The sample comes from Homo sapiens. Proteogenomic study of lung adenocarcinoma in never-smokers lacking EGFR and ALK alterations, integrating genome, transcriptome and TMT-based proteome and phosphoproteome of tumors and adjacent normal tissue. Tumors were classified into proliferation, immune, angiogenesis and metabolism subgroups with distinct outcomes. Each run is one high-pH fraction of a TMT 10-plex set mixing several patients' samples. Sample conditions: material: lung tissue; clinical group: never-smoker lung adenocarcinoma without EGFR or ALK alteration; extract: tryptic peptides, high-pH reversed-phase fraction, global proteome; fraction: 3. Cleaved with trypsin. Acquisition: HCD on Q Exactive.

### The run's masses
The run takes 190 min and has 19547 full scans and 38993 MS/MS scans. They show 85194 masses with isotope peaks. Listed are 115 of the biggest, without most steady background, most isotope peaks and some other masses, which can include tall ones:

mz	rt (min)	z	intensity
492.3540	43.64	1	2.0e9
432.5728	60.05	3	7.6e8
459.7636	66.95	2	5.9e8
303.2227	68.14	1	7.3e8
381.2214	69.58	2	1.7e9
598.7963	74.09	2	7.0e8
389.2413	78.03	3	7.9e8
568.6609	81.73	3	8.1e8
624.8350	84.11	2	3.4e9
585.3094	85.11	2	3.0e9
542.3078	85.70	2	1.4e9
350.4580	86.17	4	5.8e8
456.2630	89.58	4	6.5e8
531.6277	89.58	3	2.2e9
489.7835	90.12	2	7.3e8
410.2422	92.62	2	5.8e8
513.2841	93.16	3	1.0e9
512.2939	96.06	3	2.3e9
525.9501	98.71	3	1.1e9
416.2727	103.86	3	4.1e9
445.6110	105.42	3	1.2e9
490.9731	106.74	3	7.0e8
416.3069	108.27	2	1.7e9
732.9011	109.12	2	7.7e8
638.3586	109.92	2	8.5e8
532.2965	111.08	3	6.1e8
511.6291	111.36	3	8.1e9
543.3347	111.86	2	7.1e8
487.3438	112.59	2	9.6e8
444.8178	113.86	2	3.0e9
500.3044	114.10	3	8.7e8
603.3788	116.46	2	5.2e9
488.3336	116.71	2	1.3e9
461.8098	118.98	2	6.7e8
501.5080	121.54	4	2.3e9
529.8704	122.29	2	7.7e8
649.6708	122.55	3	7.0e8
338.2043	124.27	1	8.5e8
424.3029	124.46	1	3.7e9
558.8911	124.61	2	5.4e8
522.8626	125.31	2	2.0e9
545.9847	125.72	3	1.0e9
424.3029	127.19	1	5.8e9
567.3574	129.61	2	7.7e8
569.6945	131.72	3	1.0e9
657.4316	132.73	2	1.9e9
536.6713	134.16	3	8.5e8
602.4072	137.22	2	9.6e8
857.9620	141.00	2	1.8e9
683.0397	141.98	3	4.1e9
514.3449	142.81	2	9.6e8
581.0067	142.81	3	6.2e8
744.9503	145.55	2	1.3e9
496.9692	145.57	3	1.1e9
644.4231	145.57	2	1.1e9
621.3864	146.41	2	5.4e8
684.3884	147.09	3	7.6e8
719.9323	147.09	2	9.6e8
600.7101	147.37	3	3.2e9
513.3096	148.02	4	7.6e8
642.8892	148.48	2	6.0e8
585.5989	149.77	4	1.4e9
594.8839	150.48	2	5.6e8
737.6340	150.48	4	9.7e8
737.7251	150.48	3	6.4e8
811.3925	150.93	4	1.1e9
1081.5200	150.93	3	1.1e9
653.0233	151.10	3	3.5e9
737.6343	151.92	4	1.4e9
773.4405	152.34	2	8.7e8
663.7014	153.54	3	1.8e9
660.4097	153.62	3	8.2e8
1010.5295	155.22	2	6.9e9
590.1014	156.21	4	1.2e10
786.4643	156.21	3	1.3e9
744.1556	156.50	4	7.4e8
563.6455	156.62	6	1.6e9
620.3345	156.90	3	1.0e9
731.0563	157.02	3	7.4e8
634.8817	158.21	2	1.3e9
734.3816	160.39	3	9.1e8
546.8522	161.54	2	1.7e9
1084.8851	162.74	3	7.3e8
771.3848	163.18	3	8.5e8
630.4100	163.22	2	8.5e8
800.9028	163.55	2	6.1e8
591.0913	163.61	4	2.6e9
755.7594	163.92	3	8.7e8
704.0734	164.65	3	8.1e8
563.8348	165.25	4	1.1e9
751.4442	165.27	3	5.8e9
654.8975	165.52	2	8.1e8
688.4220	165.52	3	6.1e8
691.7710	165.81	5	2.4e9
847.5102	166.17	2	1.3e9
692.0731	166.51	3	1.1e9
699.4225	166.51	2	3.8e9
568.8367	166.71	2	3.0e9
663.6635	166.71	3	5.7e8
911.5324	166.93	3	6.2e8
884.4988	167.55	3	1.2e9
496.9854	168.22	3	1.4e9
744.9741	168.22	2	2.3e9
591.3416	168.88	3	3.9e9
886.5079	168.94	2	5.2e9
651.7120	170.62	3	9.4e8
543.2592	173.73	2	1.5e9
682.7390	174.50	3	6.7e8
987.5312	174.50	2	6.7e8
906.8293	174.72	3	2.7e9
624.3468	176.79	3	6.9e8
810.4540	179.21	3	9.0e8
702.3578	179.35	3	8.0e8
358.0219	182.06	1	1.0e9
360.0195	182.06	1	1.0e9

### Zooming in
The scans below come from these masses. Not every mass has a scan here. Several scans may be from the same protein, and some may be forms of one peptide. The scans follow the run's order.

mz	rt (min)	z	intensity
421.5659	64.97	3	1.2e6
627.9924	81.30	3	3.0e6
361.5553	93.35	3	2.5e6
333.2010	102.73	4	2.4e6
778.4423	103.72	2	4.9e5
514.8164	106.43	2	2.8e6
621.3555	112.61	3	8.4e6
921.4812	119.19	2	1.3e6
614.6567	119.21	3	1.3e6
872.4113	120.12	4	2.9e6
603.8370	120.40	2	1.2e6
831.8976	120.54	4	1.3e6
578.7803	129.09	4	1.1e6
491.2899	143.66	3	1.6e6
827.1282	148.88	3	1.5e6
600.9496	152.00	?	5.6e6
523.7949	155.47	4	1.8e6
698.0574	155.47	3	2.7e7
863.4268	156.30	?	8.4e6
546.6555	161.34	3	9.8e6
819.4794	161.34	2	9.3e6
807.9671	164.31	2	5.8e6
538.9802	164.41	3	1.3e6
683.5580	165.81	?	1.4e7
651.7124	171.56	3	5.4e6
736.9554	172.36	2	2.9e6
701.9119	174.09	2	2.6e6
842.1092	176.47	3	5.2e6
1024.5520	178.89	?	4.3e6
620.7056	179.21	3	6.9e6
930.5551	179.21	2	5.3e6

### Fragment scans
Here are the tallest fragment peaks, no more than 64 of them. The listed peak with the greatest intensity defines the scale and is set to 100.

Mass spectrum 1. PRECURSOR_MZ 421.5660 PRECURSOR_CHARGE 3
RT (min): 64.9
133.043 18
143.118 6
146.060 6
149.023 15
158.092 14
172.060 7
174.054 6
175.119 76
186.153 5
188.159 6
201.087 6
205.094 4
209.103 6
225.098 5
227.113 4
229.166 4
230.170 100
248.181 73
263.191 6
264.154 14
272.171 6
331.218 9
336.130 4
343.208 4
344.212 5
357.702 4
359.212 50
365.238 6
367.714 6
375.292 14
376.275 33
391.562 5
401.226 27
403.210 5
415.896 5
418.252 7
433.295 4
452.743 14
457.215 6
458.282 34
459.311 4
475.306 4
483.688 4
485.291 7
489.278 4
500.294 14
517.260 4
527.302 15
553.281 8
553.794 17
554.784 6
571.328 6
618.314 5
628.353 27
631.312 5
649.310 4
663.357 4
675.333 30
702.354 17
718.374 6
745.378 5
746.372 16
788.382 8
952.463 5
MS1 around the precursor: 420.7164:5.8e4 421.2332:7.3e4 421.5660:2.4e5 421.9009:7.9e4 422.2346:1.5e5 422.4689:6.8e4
Annotated peaks:
175.119 y1 +R
331.218 y2 +R
418.252 y3 +S
403.210 y7²⁺
452.743 y8²⁺ +V
359.212 b1 +[+229.1629]-E
458.282 b2 +V
618.314 b3 +C[+57.0215]
675.333 b4 +G
746.372 b5 +A
158.092 y1-NH3
401.226 y3-NH3
500.294 y4-NH3
571.328 y5-NH3
628.353 y6-NH3
788.382 y7-NH3
718.374 a5
343.208 int(VSR)
133.043 immonium C(cam)
230.170 tag ion
Rank 1: [+229.1629]-EVC[+57.0215]GAVSRR
Certainty: firm
Runners-up: none found
Protein: Hexokinase HKDC1 (HKDC1, Q2TB90)

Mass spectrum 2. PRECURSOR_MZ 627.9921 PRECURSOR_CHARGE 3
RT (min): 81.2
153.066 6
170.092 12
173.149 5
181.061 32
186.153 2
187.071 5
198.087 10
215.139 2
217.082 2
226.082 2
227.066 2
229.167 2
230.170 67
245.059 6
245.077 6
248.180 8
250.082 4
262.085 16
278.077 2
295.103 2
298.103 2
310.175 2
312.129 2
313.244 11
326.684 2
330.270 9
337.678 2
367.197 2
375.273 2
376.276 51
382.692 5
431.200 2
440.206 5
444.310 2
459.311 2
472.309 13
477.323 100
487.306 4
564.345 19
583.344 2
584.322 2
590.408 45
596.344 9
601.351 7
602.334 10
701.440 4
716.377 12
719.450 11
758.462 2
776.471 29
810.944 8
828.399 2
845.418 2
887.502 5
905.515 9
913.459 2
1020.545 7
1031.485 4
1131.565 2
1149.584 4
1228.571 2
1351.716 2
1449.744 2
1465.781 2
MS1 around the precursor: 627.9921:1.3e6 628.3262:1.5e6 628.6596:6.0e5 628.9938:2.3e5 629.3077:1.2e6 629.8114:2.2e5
Annotated peaks:
376.276 y1 +K[+229.1629]
477.323 y2 +T
590.408 y3 +I
719.450 y4 +E
776.471 y5 +G
905.515 y6 +E
1020.545 y7 +D
1149.584 y8 +E
810.944 y10²⁺ +NK[+229.1629]
262.085 b2 +NM[+15.9949]
367.197 b4²⁺ +NK[+229.1629]
459.311 y2-H2O
701.440 y4-H2O
758.462 y5-H2O
887.502 y6-H2O
1131.565 y8-H2O
198.087 b2-CH4SO
245.059 b2-NH3
312.129 b3-CH4SO
913.459 b6-CH4SO
1228.571 b9-CH4SO
187.071 int(EG)
215.139 int(IT)
217.082 int(ED-CO)
227.066 int(ED-H2O)
245.077 int(ED)
444.310 int(NK[+229.1629]-CO)
472.309 int(NK[+229.1629])
487.306 int(K[+229.1629]E)
583.344 int(NK[+229.1629]E-H2O)
584.322 int(K[+229.1629]ED-H2O)
601.351 int(NK[+229.1629]E)
602.334 int(K[+229.1629]ED)
716.377 int(NK[+229.1629]ED)
230.170 tag ion
Rank 1: NM[+15.9949]NK[+229.1629]EDEGEITK[+229.1629]
Certainty: firm
Runners-up: none found
Protein: Tenascin (TNC, P24821)

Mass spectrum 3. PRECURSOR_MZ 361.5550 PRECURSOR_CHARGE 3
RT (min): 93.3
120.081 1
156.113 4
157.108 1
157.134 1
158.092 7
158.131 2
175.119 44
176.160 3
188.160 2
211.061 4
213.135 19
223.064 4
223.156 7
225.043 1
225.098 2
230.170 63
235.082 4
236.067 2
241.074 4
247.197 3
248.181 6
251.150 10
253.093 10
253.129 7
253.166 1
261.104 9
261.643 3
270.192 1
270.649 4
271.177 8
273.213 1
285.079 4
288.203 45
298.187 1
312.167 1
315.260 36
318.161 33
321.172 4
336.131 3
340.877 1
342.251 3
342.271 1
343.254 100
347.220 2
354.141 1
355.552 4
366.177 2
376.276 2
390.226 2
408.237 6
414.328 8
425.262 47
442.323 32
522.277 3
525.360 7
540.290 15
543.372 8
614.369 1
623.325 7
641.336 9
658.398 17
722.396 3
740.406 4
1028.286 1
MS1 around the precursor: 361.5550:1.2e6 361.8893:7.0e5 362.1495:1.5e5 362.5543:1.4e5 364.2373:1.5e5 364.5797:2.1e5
Annotated peaks:
175.119 y1 +R
288.203 y2 +L
425.262 y3 +H
213.135 y3²⁺
540.290 y4 +D
270.649 y4²⁺
641.336 y5 +T
321.172 y5²⁺
740.406 y6 +V
343.254 b1 +[+229.1629]-L
442.323 b2 +V
543.372 b3 +T
658.398 b4 +D
157.108 y1-H2O
158.092 y1-NH3
270.192 y2-H2O
271.177 y2-NH3
408.237 y3-NH3
522.277 y4-H2O
261.643 y4-H2O²⁺
623.325 y5-H2O
312.167 y5-H2O²⁺
722.396 y6-H2O
525.360 b3-H2O
315.260 a1
414.328 a2
355.552 precursor-H2O³⁺
223.156 int(HL-CO)
225.098 int(DH-CO)
251.150 int(HL)
253.093 int(DH)
336.131 int(TDH-H2O)
354.141 int(TDH)
366.177 int(DHL)
230.170 tag ion
Rank 1: [+229.1629]-LVTDHLR
Certainty: firm
Runners-up: none found
Protein: Telomerase protein component 1 (TEP1, Q99973)

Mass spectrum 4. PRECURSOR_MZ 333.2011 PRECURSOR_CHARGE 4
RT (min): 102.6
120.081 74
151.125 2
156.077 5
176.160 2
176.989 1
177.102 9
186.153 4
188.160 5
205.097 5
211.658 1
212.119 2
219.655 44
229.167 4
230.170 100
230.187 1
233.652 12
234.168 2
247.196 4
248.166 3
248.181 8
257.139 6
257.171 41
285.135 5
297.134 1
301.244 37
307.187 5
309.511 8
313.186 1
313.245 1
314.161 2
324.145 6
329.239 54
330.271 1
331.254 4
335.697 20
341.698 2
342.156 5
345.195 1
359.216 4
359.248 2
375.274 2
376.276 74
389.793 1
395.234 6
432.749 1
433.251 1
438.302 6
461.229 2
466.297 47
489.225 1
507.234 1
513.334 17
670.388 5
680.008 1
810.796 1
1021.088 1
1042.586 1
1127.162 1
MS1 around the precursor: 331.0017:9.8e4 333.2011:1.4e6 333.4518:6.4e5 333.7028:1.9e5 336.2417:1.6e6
Annotated peaks:
376.276 y1 +K[+229.1629]
513.334 y2 +H
257.171 y2²⁺
359.216 y4²⁺ +GF
432.749 y5²⁺ +F
329.239 b1 +[+229.1629]-V
466.297 b2 +H
233.652 b2²⁺
307.187 b3²⁺ +F
670.388 b4 +G
335.697 b4²⁺
359.248 y1-NH3
301.244 a1
438.302 a2
177.102 int(FG-CO)
205.097 int(FG)
257.139 int(HF-CO)
285.135 int(HF)
342.156 int(HFG)
489.225 int(HFGF)
120.081 immonium F
230.170 tag ion
433.251 y5²⁺ M+1
Rank 1: [+229.1629]-VHFGFHK[+229.1629]
Certainty: firm
Runners-up: none found
Protein: Activating signal cointegrator 1 complex subunit 3 (ASCC3, Q8N3C0)

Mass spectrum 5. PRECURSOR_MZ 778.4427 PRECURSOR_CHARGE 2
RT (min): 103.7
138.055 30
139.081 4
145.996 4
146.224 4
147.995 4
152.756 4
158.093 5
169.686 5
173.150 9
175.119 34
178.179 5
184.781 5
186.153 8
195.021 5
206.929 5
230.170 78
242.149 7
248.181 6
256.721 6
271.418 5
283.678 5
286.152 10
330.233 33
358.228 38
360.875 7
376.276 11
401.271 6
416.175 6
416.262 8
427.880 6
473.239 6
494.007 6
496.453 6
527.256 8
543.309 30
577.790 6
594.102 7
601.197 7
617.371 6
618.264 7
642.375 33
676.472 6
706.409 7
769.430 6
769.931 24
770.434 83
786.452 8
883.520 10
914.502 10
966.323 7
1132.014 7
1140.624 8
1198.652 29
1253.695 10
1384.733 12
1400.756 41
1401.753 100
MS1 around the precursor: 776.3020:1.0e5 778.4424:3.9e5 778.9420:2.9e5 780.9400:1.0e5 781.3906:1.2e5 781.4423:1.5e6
Annotated peaks:
175.119 y1 +R
416.262 y3 +IQ
786.452 y6 +IQE
914.502 y7 +Q
1198.652 y10 +ANV
358.228 b1 +[+229.1629]-Q
543.309 b3 +AN
642.375 b4 +V
770.434 b5 +Q
883.520 b6 +I
1140.624 b8 +QE
1253.695 b9 +I
158.093 y1-NH3
286.152 y2-NH3
330.233 a1
401.271 a2
769.430 precursor-H2O²⁺
769.931 precursor-NH3²⁺
242.149 int(QI)
230.170 tag ion
Rank 1: [+229.1629]-QANVQIQEIQR
Certainty: firm
Runners-up: none found
Protein: LINE-1 retrotransposable element ORF1 protein (L1RE1, Q9UN81)

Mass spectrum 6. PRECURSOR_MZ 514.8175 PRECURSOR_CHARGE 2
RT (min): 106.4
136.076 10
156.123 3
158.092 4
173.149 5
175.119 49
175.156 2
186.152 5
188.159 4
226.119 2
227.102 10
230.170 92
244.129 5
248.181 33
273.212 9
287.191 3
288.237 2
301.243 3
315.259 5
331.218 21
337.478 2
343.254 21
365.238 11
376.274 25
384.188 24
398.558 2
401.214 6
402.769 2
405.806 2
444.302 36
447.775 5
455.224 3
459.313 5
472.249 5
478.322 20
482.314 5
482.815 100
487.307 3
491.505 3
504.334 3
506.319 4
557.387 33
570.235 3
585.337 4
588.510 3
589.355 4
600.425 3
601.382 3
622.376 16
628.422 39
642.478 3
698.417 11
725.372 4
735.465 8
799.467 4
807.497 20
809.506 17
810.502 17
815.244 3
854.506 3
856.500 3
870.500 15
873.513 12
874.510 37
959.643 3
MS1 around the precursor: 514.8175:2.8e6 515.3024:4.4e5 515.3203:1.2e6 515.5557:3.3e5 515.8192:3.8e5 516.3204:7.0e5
Annotated peaks:
175.119 y1 +R
401.214 y3 +PE
472.249 y4 +A
585.337 y5 +L
698.417 y6 +L
331.218 b1 +[+229.1629]-T
444.302 b2 +L
557.387 b3 +L
628.422 b4 +A
158.092 y1-NH3
384.188 y3-NH3
455.224 y4-NH3
600.425 a4
230.170 tag ion
Rank 1: [+229.1629]-TLLAPER
Certainty: firm
Runners-up: none found
Protein: Tenascin (TNC, P24821)

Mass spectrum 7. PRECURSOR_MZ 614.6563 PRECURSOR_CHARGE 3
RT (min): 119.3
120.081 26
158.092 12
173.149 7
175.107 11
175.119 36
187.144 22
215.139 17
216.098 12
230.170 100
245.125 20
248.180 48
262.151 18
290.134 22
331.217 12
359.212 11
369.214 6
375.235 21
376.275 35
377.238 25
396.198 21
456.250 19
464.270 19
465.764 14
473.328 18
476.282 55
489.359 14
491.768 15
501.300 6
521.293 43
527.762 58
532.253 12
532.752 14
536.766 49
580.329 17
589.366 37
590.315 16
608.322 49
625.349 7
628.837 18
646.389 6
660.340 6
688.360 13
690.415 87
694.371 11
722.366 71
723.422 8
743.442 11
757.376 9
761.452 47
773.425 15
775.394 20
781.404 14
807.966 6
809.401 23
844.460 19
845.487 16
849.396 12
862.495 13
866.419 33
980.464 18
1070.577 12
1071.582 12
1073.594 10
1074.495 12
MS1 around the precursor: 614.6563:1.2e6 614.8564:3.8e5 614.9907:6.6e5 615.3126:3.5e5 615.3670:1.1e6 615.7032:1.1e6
Annotated peaks:
175.119 y1 +R
262.151 y2 +S
375.235 y3 +I
476.282 y4 +T
589.366 y5 +L
690.415 y6 +T
761.452 y7 +A
862.495 y8 +T
377.238 b1 +[+229.1629]-F
464.270 b2 +S
521.293 b3 +G
608.322 b4 +S
722.366 b5 +N
809.401 b6 +S
866.419 b7 +G
980.464 b8 +N
158.092 y1-NH3
245.125 y2-NH3
743.442 y7-H2O
590.315 b4-H2O
849.396 b7-NH3
580.329 a4
694.371 a5
781.404 a6
187.144 int(TL-CO)
215.139 int(TL)
216.098 int(NT)
120.081 immonium F
230.170 tag ion
Rank 1: [+229.1629]-FSGSNSGNTATLTISR
Certainty: firm
Runners-up: none found
Protein: Immunoglobulin lambda variable 3-9 (IGLV3-9, A0A075B6K5) (or a close relative)

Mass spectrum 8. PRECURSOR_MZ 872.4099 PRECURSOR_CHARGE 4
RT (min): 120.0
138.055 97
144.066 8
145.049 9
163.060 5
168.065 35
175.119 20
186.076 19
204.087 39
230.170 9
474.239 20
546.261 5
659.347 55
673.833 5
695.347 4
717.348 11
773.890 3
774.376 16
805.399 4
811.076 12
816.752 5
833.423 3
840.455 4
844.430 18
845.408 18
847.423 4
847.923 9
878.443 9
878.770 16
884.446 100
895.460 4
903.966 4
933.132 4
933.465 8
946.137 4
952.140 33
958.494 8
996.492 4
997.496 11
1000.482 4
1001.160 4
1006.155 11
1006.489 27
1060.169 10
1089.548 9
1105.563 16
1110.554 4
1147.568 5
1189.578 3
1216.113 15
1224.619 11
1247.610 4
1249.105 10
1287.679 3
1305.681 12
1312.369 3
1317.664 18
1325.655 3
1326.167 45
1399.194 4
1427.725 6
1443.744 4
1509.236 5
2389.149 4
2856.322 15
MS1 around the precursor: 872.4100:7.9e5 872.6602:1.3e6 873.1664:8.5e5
Annotated peaks:
175.119 y1 +R
546.261 y4 +NQE
659.347 y5 +I
774.376 y6 +D
845.408 y7 +A
958.494 y8 +L
1105.563 y9 +F
1305.681 y11 +SI
474.239 b2 +[+229.1629]-ED
895.460 b13²⁺
1287.679 y11-H2O
138.055 HexNAc fragment
144.066 HexNAc fragment
168.065 HexNAc-2H2O
186.076 HexNAc-H2O
204.087 HexNAc
816.752 Y0³⁺
884.446 Y1³⁺
933.132 Y1+Fuc³⁺
952.140 Y2³⁺
1006.155 Y3³⁺
1060.169 Y4³⁺
1224.619 Y0²⁺
1326.167 Y1²⁺
1399.194 Y1+Fuc²⁺
230.170 tag ion
933.465 Y1+Fuc³⁺ M+1
1006.489 Y3³⁺ M+1
Rank 1: [+229.1629]-EDVYRN[+1038.3751]HSIFLADINQER
Certainty: good
Runners-up: none found
Protein: Palmitoyl-protein thioesterase 1 (PPT1, P50897)

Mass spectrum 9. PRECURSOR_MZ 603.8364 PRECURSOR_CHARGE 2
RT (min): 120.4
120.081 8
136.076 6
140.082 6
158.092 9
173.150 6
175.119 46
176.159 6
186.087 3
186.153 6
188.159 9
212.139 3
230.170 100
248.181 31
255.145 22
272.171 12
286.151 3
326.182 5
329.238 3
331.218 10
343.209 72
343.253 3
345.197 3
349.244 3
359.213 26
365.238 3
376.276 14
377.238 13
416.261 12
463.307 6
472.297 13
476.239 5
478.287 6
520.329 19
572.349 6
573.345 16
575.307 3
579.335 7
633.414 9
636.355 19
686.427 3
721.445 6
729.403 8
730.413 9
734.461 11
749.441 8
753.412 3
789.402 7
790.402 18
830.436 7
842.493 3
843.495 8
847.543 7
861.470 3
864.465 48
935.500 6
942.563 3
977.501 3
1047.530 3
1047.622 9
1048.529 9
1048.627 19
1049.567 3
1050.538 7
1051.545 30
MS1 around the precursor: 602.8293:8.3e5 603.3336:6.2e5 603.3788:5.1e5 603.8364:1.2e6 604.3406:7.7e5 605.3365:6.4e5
Annotated peaks:
175.119 y1 +R
272.171 y2 +P
343.209 y3 +A
830.436 y8
377.238 b1 +[+229.1629]-F
478.287 b2 +T
579.335 b3 +T
636.355 b4 +G
749.441 b5 +L
864.465 b6 +D
935.500 b7 +A
158.092 y1-NH3
255.145 y2-NH3
326.182 y3-NH3
349.244 a1
721.445 a5
120.081 immonium F
230.170 tag ion
Rank 1: [+229.1629]-FTTGLDAPR
Certainty: firm
Runners-up: none found
Protein: Tenascin (TNC, P24821)

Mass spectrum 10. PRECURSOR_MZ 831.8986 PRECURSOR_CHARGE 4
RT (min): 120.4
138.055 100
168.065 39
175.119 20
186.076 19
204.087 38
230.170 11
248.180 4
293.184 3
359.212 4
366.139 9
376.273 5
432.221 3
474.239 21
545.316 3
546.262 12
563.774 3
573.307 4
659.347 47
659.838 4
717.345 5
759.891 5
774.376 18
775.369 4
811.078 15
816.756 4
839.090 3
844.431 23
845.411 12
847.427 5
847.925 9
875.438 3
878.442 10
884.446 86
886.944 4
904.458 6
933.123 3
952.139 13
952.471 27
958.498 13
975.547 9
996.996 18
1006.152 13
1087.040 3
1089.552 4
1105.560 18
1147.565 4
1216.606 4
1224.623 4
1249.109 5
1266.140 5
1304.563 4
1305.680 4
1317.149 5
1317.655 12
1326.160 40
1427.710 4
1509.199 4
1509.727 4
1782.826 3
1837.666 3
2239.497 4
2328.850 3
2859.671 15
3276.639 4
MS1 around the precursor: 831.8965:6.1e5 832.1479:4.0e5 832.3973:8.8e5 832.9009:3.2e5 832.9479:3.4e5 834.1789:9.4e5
Annotated peaks:
175.119 y1 +R
432.221 y3 +QE
546.262 y4 +N
659.347 y5 +I
774.376 y6 +D
845.411 y7 +A
958.498 y8 +L
1105.560 y9 +F
1305.680 y11 +SI
359.212 b1 +[+229.1629]-E
474.239 b2 +D
573.307 b3 +V
875.438 b5-NH3
563.774 b7-NH3²⁺
886.944 b13-NH3²⁺
545.316 a3
138.055 HexNAc fragment
168.065 HexNAc-2H2O
186.076 HexNAc-H2O
204.087 HexNAc
366.139 HexHexNAc
816.756 Y0³⁺
884.446 Y1³⁺
952.139 Y2³⁺
1006.152 Y3³⁺
1224.623 Y0²⁺
1326.160 Y1²⁺
1427.710 Y2²⁺
230.170 tag ion
952.471 Y2³⁺ M+1
Rank 1: [+229.1629]-EDVYRN[+876.3223]HSIFLADINQER
Certainty: good
Runners-up: none found
Protein: Palmitoyl-protein thioesterase 1 (PPT1, P50897)

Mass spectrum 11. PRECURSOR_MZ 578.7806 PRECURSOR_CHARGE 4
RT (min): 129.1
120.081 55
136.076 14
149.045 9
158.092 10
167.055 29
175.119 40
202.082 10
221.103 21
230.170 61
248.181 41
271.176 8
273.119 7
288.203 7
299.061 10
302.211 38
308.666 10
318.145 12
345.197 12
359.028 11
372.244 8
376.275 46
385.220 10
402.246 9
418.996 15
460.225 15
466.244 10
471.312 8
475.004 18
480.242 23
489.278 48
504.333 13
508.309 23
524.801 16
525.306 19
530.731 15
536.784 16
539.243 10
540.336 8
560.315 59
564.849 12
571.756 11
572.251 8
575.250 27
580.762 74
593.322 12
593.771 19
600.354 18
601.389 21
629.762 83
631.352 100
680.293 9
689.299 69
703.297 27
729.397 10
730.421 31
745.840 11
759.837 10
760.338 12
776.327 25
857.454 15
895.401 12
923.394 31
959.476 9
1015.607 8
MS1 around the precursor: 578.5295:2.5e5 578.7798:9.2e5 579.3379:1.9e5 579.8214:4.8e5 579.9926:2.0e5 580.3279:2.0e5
Annotated peaks:
175.119 y1 +R
288.203 y2 +L
402.246 y3 +N
489.278 y4 +S
560.315 y5 +A
631.352 y6 +A
730.421 y7 +V
345.197 b1 +[+229.1629]-D
460.225 b2 +D
575.250 b3 +D
776.327 b5 +SN
923.394 b6 +F
530.731 b7²⁺ +H
158.092 y1-NH3
271.176 y2-NH3
385.220 y3-NH3
895.401 a6
273.119 int(ASN)
120.081 immonium F
230.170 tag ion
Rank 1: [+229.1629]-DDDSNFHM[+15.9949]DFIVAASNLR
Certainty: good
Runners-up: none found
Protein: Ubiquitin-like modifier-activating enzyme 1 (UBA1, P22314)

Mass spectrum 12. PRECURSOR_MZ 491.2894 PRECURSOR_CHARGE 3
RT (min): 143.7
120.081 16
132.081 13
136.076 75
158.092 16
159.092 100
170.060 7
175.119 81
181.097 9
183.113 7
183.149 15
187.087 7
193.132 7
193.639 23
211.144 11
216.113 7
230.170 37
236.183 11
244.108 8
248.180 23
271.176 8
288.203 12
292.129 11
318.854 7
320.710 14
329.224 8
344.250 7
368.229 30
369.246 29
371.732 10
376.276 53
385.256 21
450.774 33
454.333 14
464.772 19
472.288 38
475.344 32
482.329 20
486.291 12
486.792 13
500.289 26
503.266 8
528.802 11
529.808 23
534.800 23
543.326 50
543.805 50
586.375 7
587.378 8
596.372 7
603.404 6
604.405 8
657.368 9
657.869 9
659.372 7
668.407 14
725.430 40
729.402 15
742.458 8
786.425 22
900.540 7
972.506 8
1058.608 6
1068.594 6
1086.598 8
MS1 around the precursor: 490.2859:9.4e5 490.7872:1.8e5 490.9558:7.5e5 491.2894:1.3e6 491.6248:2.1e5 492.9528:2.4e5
Annotated peaks:
175.119 y1 +R
288.203 y2 +L
385.256 y3 +P
193.132 y3²⁺
472.288 y4 +S
543.326 y5 +A
729.402 y6 +W
786.425 y7 +G
972.506 y8 +W
193.639 b1²⁺ +[+229.1629]-R
742.458 b4 +LWG
371.732 b4²⁺
464.772 b5²⁺ +W
500.289 b6²⁺ +A
1086.598 b7 +S
543.805 b7²⁺
158.092 y1-NH3
271.176 y2-NH3
368.229 y3-NH3
482.329 b2-NH3
668.407 b3-NH3
725.430 b4-NH3
1068.594 b7-H2O
534.800 b7-H2O²⁺
1058.608 a7
183.149 int(PL-CO)
211.144 int(PL)
216.113 int(WG-CO)
244.108 int(WG)
159.092 immonium W
230.170 tag ion
Rank 1: [+229.1629]-RLWGWASPLR as its M+1 isotope
Certainty: firm
Runners-up: none found
Protein: Activating signal cointegrator 1 complex subunit 3 (ASCC3, Q8N3C0)

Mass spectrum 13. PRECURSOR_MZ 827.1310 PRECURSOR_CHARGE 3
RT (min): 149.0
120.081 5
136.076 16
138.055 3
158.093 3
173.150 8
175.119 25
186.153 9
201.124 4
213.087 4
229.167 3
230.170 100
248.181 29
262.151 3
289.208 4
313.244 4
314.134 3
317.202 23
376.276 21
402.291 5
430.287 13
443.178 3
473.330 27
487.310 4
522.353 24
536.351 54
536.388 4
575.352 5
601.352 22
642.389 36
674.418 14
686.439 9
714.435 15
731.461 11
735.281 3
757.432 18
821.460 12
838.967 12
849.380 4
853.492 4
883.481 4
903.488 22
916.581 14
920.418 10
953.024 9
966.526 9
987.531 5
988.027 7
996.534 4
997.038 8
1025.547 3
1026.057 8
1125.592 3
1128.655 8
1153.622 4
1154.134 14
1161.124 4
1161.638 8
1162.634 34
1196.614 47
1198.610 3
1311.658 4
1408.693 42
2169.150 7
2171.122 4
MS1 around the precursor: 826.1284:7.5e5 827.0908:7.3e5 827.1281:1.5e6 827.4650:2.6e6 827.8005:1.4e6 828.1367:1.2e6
Annotated peaks:
175.119 y1 +R
262.151 y2 +S
575.352 y5 +SLI
674.418 y6 +V
966.526 y8 +YE
1196.614 y10 +TE
1408.693 y12 +PD
883.481 y13²⁺ +K[+229.1629]
997.038 y15²⁺ +NL
1025.547 y16²⁺ +G
317.202 b1 +[+229.1629]-S
430.287 b2 +I
487.310 b3 +G
601.352 b4 +N
714.435 b5 +L
536.351 b6²⁺ +K[+229.1629]
642.389 b8²⁺ +PD
757.432 b10²⁺ +TE
838.967 b11²⁺ +Y
903.488 b12²⁺ +E
953.024 b13²⁺ +V
996.534 b14²⁺ +S
158.093 y1-NH3
987.531 b14-H2O²⁺
988.027 b14-NH3²⁺
289.208 a1
402.291 a2
686.439 a5
821.460 precursor-NH3³⁺
201.124 int(SL)
213.087 int(PD)
314.134 int(PDT)
443.178 int(PDTE)
735.281 int(PDTEYE)
136.076 immonium Y
230.170 tag ion
Rank 1: [+229.1629]-SIGNLK[+229.1629]PDTEYEVSLISR
Certainty: firm
Runners-up: none found
Protein: Tenascin (TNC, P24821)

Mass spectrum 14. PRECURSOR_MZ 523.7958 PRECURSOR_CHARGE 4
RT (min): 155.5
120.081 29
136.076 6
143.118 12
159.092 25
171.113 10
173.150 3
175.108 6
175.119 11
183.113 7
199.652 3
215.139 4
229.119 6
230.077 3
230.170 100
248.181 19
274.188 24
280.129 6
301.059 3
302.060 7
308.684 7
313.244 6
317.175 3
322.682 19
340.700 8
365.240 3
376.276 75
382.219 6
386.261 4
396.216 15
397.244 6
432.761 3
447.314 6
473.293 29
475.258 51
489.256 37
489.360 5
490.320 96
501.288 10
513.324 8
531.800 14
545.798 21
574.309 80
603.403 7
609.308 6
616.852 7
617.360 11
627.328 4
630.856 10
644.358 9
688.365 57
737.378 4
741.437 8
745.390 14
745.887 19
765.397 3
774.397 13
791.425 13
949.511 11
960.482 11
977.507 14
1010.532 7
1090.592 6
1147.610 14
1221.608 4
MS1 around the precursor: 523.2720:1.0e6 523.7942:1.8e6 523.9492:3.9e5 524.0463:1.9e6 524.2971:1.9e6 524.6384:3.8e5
Annotated peaks:
376.276 y1 +K[+229.1629]
490.320 y2 +N
603.403 y3 +L
644.358 b3 +[+229.1629]-REE
322.682 b3²⁺
791.425 b4 +F
396.216 b4²⁺
977.507 b5 +W
489.256 b5²⁺
1090.592 b6 +L
545.798 b6²⁺
1147.610 b7 +G
574.309 b7²⁺
630.856 b8²⁺ +L
688.365 b9²⁺ +D
745.390 b10²⁺ +N
473.293 y2-NH3
627.328 b3-NH3
774.397 b4-NH3
960.482 b5-NH3
949.511 a5
143.118 int(LG-CO)
171.113 int(LG)
229.119 int(LD)
230.077 int(DN)
120.081 immonium F
159.092 immonium W
230.170 tag ion
745.887 b10²⁺ M+1
Rank 1: [+229.1629]-REEFWLGLDNLNK[+229.1629]
Certainty: firm
Runners-up: none found
Protein: Tenascin (TNC, P24821)

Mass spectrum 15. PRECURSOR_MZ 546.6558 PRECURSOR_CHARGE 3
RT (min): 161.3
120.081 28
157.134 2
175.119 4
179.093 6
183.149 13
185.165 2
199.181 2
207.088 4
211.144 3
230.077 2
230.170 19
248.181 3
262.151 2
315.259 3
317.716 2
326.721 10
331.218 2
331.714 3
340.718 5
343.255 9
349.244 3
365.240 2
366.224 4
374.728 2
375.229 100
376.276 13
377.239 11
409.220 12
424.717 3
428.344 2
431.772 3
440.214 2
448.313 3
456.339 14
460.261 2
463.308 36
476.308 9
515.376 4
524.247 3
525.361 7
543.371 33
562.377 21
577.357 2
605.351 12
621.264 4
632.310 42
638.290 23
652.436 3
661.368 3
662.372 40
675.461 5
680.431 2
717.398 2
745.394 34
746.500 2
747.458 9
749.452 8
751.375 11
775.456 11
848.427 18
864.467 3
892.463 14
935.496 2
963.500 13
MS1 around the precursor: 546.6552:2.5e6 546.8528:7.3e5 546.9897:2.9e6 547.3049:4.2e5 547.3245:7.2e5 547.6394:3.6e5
Annotated peaks:
376.276 y1 +K[+229.1629]
463.308 y2 +S
562.377 y3 +V
675.461 y4 +I
746.500 y5 +A
331.218 b1 +[+229.1629]-T
460.261 b2 +E
632.310 b4 +GD
745.394 b5 +I
892.463 b6 +F
963.500 b7 +A
365.240 y5-NH3²⁺
717.398 a5
864.467 a6
120.081 immonium F
230.170 tag ion
Rank 1: [+229.1629]-TEGDIFAIVSK[+229.1629]
Certainty: firm
Runners-up: none found
Protein: Activating signal cointegrator 1 complex subunit 3 (ASCC3, Q8N3C0)

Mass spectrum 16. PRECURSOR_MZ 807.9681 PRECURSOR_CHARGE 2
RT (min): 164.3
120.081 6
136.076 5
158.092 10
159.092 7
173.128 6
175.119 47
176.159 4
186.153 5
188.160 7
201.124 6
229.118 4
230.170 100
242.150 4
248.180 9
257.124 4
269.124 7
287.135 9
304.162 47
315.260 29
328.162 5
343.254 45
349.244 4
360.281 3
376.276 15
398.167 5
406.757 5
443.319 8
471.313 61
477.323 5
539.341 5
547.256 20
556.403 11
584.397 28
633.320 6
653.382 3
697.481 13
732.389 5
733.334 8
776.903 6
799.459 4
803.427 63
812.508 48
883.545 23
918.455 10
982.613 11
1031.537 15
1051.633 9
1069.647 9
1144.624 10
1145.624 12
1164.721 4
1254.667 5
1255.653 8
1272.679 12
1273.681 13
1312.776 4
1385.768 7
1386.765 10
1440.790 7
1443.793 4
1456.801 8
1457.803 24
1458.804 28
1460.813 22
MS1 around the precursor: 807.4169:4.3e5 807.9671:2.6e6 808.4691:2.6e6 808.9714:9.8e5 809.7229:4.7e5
Annotated peaks:
175.119 y1 +R
304.162 y2 +E
633.320 y5 +SLE
732.389 y6 +V
803.427 y7 +A
918.455 y8 +D
1031.537 y9 +L
1144.624 y10 +I
1272.679 y11 +Q
343.254 b1 +[+229.1629]-L
471.313 b2 +Q
584.397 b3 +I
697.481 b4 +L
812.508 b5 +D
883.545 b6 +A
982.613 b7 +V
1069.647 b8 +S
158.092 y1-NH3
287.135 y2-NH3
1254.667 y11-H2O
1255.653 y11-NH3
1051.633 b8-H2O
1164.721 b9-H2O
315.260 a1
443.319 a2
556.403 a3
799.459 precursor-NH3²⁺
173.128 int(SL-CO)
201.124 int(SL)
229.118 int(LD)
242.150 int(QI)
230.170 tag ion
1145.624 y10 M+1
1273.681 y11 M+1
Rank 1: [+229.1629]-LQILDAVSLEER
Certainty: firm
Runners-up: none found
Protein: Lon protease homolog 2, peroxisomal (LONP2, Q86WA8)

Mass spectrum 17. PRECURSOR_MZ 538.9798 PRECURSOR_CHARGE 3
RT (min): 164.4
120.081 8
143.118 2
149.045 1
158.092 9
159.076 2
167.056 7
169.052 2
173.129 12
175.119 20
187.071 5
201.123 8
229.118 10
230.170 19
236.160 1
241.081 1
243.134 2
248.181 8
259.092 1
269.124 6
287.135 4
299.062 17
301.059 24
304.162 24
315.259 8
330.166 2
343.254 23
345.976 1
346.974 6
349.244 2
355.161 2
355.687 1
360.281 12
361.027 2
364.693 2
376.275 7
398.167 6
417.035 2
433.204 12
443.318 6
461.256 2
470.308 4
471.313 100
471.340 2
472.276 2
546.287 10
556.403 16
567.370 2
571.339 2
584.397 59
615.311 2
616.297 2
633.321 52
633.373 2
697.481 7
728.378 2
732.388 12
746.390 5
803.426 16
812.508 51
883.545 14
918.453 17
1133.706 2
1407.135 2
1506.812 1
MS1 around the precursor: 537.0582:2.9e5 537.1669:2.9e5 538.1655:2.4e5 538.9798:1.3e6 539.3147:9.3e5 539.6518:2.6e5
Same neutral mass as scan 16, in a different charge state and at about the same time. Recurring here: scan 16's b5, b6, y1, y2, y5, y6, y7 and y8.
Annotated peaks:
175.119 y1 +R
304.162 y2 +E
433.204 y3 +E
546.287 y4 +L
633.321 y5 +S
732.388 y6 +V
803.426 y7 +A
918.453 y8 +D
343.254 b1 +[+229.1629]-L
471.313 b2 +Q
584.397 b3 +I
697.481 b4 +L
812.508 b5 +D
883.545 b6 +A
158.092 y1-NH3
287.135 y2-NH3
615.311 y5-H2O
616.297 y5-NH3
567.370 b3-NH3
315.259 a1
443.318 a2
556.403 a3
159.076 int(DA-CO)
173.129 int(SL-CO)
187.071 int(DA)
201.123 int(SL)
229.118 int(LD)
241.081 int(EE-H2O)
243.134 int(LE)
259.092 int(EE)
330.166 int(SLE)
230.170 tag ion
Rank 1: [+229.1629]-LQILDAVSLEER
Certainty: firm
Runners-up: none found
Protein: Lon protease homolog 2, peroxisomal (LONP2, Q86WA8)

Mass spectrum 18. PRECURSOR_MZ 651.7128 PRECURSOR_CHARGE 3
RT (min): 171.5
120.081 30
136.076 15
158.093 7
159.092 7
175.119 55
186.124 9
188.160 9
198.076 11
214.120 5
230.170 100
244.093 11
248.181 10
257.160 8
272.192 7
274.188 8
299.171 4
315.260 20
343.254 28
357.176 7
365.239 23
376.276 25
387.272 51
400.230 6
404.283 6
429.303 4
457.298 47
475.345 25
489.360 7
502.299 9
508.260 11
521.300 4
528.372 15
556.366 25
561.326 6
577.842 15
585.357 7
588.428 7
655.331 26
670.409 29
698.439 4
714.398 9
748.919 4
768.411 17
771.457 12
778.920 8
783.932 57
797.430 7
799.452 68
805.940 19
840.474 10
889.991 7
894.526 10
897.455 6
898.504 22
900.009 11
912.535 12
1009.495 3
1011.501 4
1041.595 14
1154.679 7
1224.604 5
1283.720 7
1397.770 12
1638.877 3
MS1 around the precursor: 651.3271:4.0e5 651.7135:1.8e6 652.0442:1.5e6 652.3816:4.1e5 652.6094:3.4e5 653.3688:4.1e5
Annotated peaks: no ion series assigned
Rank 1: no reliable match

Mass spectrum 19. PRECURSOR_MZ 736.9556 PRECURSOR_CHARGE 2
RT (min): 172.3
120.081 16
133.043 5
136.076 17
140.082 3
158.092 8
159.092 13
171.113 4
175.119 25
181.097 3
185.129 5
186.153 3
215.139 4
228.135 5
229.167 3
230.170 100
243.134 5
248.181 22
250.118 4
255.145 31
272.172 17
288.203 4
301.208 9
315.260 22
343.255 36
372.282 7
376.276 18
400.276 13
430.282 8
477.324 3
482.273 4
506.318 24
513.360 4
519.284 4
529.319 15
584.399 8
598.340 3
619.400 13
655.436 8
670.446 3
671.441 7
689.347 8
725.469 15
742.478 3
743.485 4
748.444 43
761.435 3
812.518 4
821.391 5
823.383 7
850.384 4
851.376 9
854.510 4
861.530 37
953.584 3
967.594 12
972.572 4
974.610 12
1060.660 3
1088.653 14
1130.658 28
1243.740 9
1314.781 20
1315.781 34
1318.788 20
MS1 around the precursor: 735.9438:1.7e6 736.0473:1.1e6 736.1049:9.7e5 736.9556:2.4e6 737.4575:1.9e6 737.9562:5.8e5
Annotated peaks:
175.119 y1 +R
272.172 y2 +P
725.469 y6
854.510 y7 +E
967.594 y8 +I
1130.658 y9 +Y
343.255 b1 +[+229.1629]-L
506.318 b2 +Y
619.400 b3 +I
748.444 b4 +E
861.530 b5 +L
974.610 b6 +L
1088.653 b7 +N
158.092 y1-NH3
255.145 y2-NH3
482.273 y4-NH3
315.260 a1
1060.660 a7
215.139 int(IE-CO)
228.135 int(LN)
243.134 int(IE)
519.284 int(YIEL)
136.076 immonium Y
230.170 tag ion
Rank 1: [+229.1629]-LYIELLNLPR
Certainty: firm
Runners-up: none found
Protein: DNA ligase 4 (LIG4, P49917)

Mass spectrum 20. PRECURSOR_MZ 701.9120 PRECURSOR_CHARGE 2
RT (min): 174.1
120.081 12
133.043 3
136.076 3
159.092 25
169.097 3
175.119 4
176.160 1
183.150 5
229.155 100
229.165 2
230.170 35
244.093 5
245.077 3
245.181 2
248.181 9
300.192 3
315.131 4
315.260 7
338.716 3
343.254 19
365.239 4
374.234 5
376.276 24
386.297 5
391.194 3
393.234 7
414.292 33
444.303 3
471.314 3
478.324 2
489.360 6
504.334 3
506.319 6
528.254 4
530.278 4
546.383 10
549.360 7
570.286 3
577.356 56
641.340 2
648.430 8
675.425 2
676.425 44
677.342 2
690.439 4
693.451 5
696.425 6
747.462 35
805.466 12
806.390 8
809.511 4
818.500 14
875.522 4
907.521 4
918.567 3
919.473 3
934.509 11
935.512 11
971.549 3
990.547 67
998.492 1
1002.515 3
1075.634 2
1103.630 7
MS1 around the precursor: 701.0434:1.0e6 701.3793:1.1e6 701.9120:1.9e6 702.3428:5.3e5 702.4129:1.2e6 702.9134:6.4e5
Annotated peaks:
229.155 y2 +PI
300.192 y3 +A
343.254 b1 +[+229.1629]-L
414.292 b2 +A
577.356 b3 +Y
676.425 b4 +V
747.462 b5 +A
818.500 b6 +A
875.522 b7 +G
990.547 b8 +D
1103.630 b9 +L
315.260 a1
386.297 a2
549.360 a3
648.430 a4
1075.634 a9
169.097 int(AP)
244.093 int(AGD)
315.131 int(AAGD)
136.076 immonium Y
230.170 tag ion
Rank 1: [+229.1629]-LAYVAAGDLAPI
Certainty: firm
Runners-up: none found
Protein: Ubiquitin-like modifier-activating enzyme 1 (UBA1, P22314)

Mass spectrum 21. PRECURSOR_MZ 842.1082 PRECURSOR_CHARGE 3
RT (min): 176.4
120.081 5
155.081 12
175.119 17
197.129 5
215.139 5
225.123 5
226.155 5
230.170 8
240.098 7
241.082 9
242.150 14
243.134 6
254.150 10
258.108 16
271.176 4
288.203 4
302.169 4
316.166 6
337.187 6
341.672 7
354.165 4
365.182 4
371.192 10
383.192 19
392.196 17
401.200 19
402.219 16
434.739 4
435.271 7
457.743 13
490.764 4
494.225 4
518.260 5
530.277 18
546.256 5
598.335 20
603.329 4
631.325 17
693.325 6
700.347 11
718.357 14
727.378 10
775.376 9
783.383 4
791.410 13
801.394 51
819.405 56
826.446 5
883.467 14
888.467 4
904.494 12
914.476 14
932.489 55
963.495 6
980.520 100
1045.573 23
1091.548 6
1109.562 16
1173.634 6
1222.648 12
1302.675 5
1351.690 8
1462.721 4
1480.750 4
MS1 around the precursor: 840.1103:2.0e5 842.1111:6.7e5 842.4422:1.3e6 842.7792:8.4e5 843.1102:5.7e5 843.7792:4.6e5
Annotated peaks:
175.119 y1 +R
288.203 y2 +I
435.271 y3 +F
598.335 y4 +Y
727.378 y5 +E
826.446 y6 +V
883.467 y7 +G
980.520 y8 +P
490.764 y8²⁺
1109.562 y9 +E
1222.648 y10 +L
1351.690 y11 +E
402.219 b2 +[+229.1629]-GD
530.277 b3 +Q
631.325 b4 +T
718.357 b5 +S
819.405 b6 +T
932.489 b7 +I
1045.573 b8 +I
1173.634 b9 +Q
1302.675 b10 +E
271.176 y2-NH3
963.495 y8-NH3
1091.548 y9-H2O
1462.721 y12-NH3
700.347 b5-H2O
801.394 b6-H2O
914.476 b7-H2O
603.329 a4
791.410 a6
904.494 a7
155.081 int(PG)
197.129 int(TI-H2O)
215.139 int(TI)
225.123 int(EL-H2O)
240.098 int(QE-H2O)
242.150 int(IQ)
243.134 int(EL)
254.150 int(PGV)
258.108 int(QE)
302.169 int(STI)
371.192 int(IQE)
383.192 int(EPGV)
546.256 int(PGVEY)
693.325 int(PGVEYF)
120.081 immonium F
230.170 tag ion
Rank 1: [+229.1629]-GDQTSTIIQELEPGVEYFIR
Certainty: firm
Runners-up: none found
Protein: Tenascin (TNC, P24821)

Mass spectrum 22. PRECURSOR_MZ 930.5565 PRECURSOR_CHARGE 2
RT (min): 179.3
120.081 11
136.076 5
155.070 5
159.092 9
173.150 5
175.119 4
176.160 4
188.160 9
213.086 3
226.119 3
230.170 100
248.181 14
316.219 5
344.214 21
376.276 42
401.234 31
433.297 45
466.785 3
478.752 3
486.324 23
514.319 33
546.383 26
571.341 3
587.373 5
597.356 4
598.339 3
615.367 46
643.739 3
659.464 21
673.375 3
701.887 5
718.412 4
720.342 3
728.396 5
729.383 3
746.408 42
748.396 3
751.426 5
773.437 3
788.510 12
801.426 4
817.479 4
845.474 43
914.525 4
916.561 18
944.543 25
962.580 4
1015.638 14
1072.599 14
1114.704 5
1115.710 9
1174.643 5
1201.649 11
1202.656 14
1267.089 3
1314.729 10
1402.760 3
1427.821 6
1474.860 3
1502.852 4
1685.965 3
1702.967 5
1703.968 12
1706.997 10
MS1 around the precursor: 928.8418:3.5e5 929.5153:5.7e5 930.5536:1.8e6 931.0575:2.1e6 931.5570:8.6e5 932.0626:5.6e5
Annotated peaks:
376.276 y1 +K[+229.1629]
433.297 y2 +G
546.383 y3 +L
659.464 y4 +L
788.510 y5 +E
916.561 y6 +Q
1015.638 y7 +V
1114.704 y8 +V
344.214 b1 +[+229.1629]-N
401.234 b2 +G
514.319 b3 +L
615.367 b4 +T
746.408 b5 +M
845.474 b6 +V
944.543 b7 +V
1072.599 b8 +Q
1201.649 b9 +E
1314.729 b10 +L
1427.821 b11 +L
597.356 b4-H2O
598.339 b4-NH3
728.396 b5-H2O
729.383 b5-NH3
316.219 a1
486.324 a3
587.373 a4
718.412 a5
817.479 a6
230.170 tag ion
1202.656 b9 M+1
Rank 1: [+229.1629]-NGLTMVVQELLGK[+229.1629]
Certainty: firm
Runners-up: none found
Protein: Serine/threonine-protein phosphatase 6 regulatory ankyrin repeat subunit A (ANKRD28, O15084)

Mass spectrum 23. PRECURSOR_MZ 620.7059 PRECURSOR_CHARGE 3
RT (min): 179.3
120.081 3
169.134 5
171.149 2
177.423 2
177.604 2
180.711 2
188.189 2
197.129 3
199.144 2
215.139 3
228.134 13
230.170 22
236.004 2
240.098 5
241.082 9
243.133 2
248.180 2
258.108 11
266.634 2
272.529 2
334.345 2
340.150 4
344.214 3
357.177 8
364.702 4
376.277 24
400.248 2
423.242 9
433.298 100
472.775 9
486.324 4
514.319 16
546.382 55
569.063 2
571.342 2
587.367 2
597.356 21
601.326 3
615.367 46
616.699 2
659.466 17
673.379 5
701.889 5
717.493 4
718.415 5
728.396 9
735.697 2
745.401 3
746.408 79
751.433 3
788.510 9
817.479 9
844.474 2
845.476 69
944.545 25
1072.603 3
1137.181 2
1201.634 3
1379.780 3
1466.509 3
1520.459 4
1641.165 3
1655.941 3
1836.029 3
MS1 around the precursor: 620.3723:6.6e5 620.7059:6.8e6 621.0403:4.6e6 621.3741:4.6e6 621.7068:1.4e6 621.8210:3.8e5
Same neutral mass as scan 22, at another charge and at about the same time. The peaks in common include scan 22's b6, b7, b8, y1, y2, y3, y4 and y5.
Annotated peaks:
376.277 y1 +K[+229.1629]
433.298 y2 +G
546.382 y3 +L
659.466 y4 +L
788.510 y5 +E
344.214 b1 +[+229.1629]-N
514.319 b3 +GL
615.367 b4 +T
746.408 b5 +M
845.476 b6 +V
944.545 b7 +V
1072.603 b8 +Q
597.356 b4-H2O
728.396 b5-H2O
486.324 a3
718.415 a5
817.479 a6
171.149 int(VV-CO)
197.129 int(LT-H2O)
199.144 int(VV)
215.139 int(LT)
228.134 int(VQ)
240.098 int(QE-H2O)
243.133 int(EL)
258.108 int(QE)
357.177 int(VQE)
230.170 tag ion
Rank 1: [+229.1629]-NGLTMVVQELLGK[+229.1629]
Certainty: firm
Runners-up: none found
Protein: Serine/threonine-protein phosphatase 6 regulatory ankyrin repeat subunit A (ANKRD28, O15084)

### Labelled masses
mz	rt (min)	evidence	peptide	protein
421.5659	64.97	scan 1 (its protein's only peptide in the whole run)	[+229.1629]-EVC[+57.0215]GAVSRR	HKDC1 (rests on one peptide)
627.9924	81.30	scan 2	NM[+15.9949]NK[+229.1629]EDEGEITK[+229.1629]	TNC
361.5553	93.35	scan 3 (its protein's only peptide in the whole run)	[+229.1629]-LVTDHLR	TEP1 (rests on one peptide)
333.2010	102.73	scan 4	[+229.1629]-VHFGFHK[+229.1629]	ASCC3
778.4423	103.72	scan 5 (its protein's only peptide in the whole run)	[+229.1629]-QANVQIQEIQR	L1RE1 (rests on one peptide)
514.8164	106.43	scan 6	[+229.1629]-TLLAPER	TNC
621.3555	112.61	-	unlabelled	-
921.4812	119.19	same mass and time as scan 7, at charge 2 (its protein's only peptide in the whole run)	[+229.1629]-FSGSNSGNTATLTISR	IGLV3-9 (or a close relative) (rests on one peptide)
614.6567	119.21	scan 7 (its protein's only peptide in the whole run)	[+229.1629]-FSGSNSGNTATLTISR	IGLV3-9 (or a close relative) (rests on one peptide)
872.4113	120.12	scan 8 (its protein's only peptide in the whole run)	[+229.1629]-EDVYRN[+1038.3751]HSIFLADINQER	PPT1 (rests on one peptide)
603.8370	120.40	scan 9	[+229.1629]-FTTGLDAPR	TNC
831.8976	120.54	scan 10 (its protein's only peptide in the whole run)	[+229.1629]-EDVYRN[+876.3223]HSIFLADINQER	PPT1 (rests on one peptide)
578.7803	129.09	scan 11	[+229.1629]-DDDSNFHM[+15.9949]DFIVAASNLR	UBA1
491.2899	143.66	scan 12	[+229.1629]-RLWGWASPLR as its M+1 isotope	ASCC3
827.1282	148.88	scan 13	[+229.1629]-SIGNLK[+229.1629]PDTEYEVSLISR	TNC
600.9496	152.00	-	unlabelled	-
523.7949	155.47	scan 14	[+229.1629]-REEFWLGLDNLNK[+229.1629]	TNC
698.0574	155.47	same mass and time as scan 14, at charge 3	[+229.1629]-REEFWLGLDNLNK[+229.1629]	TNC
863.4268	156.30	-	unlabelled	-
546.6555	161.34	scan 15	[+229.1629]-TEGDIFAIVSK[+229.1629]	ASCC3
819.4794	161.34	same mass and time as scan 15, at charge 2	[+229.1629]-TEGDIFAIVSK[+229.1629]	ASCC3
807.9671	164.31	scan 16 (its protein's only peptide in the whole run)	[+229.1629]-LQILDAVSLEER	LONP2 (rests on one peptide)
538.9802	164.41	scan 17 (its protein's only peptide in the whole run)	[+229.1629]-LQILDAVSLEER	LONP2 (rests on one peptide)
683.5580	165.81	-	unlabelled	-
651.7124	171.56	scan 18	unlabelled	-
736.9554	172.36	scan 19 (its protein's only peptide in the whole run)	[+229.1629]-LYIELLNLPR	LIG4 (rests on one peptide)
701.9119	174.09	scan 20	[+229.1629]-LAYVAAGDLAPI	UBA1
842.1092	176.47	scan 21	[+229.1629]-GDQTSTIIQELEPGVEYFIR	TNC
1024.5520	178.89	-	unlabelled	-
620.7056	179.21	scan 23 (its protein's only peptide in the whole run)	[+229.1629]-NGLTMVVQELLGK[+229.1629]	ANKRD28 (rests on one peptide)
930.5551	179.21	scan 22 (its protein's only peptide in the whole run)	[+229.1629]-NGLTMVVQELLGK[+229.1629]	ANKRD28 (rests on one peptide)

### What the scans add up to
- Scans 2, 6, 9, 13, 14 and 21: 6 peptides of Tenascin (TNC, P24821). These scans cover residues 672-691, 748-759, 859-876, 889-897, 1667-1673 and 2051-2063 of its 2201 residues.
- Scans 4, 12 and 15: 3 peptides of Activating signal cointegrator 1 complex subunit 3 (ASCC3, Q8N3C0). These scans cover residues 1007-1017, 1119-1128 and 2089-2095 of its 2202 residues.
- Scans 11 and 20: 2 peptides of Ubiquitin-like modifier-activating enzyme 1 (UBA1, P22314). These scans cover residues 386-397 and 852-869 of its 1058 residues.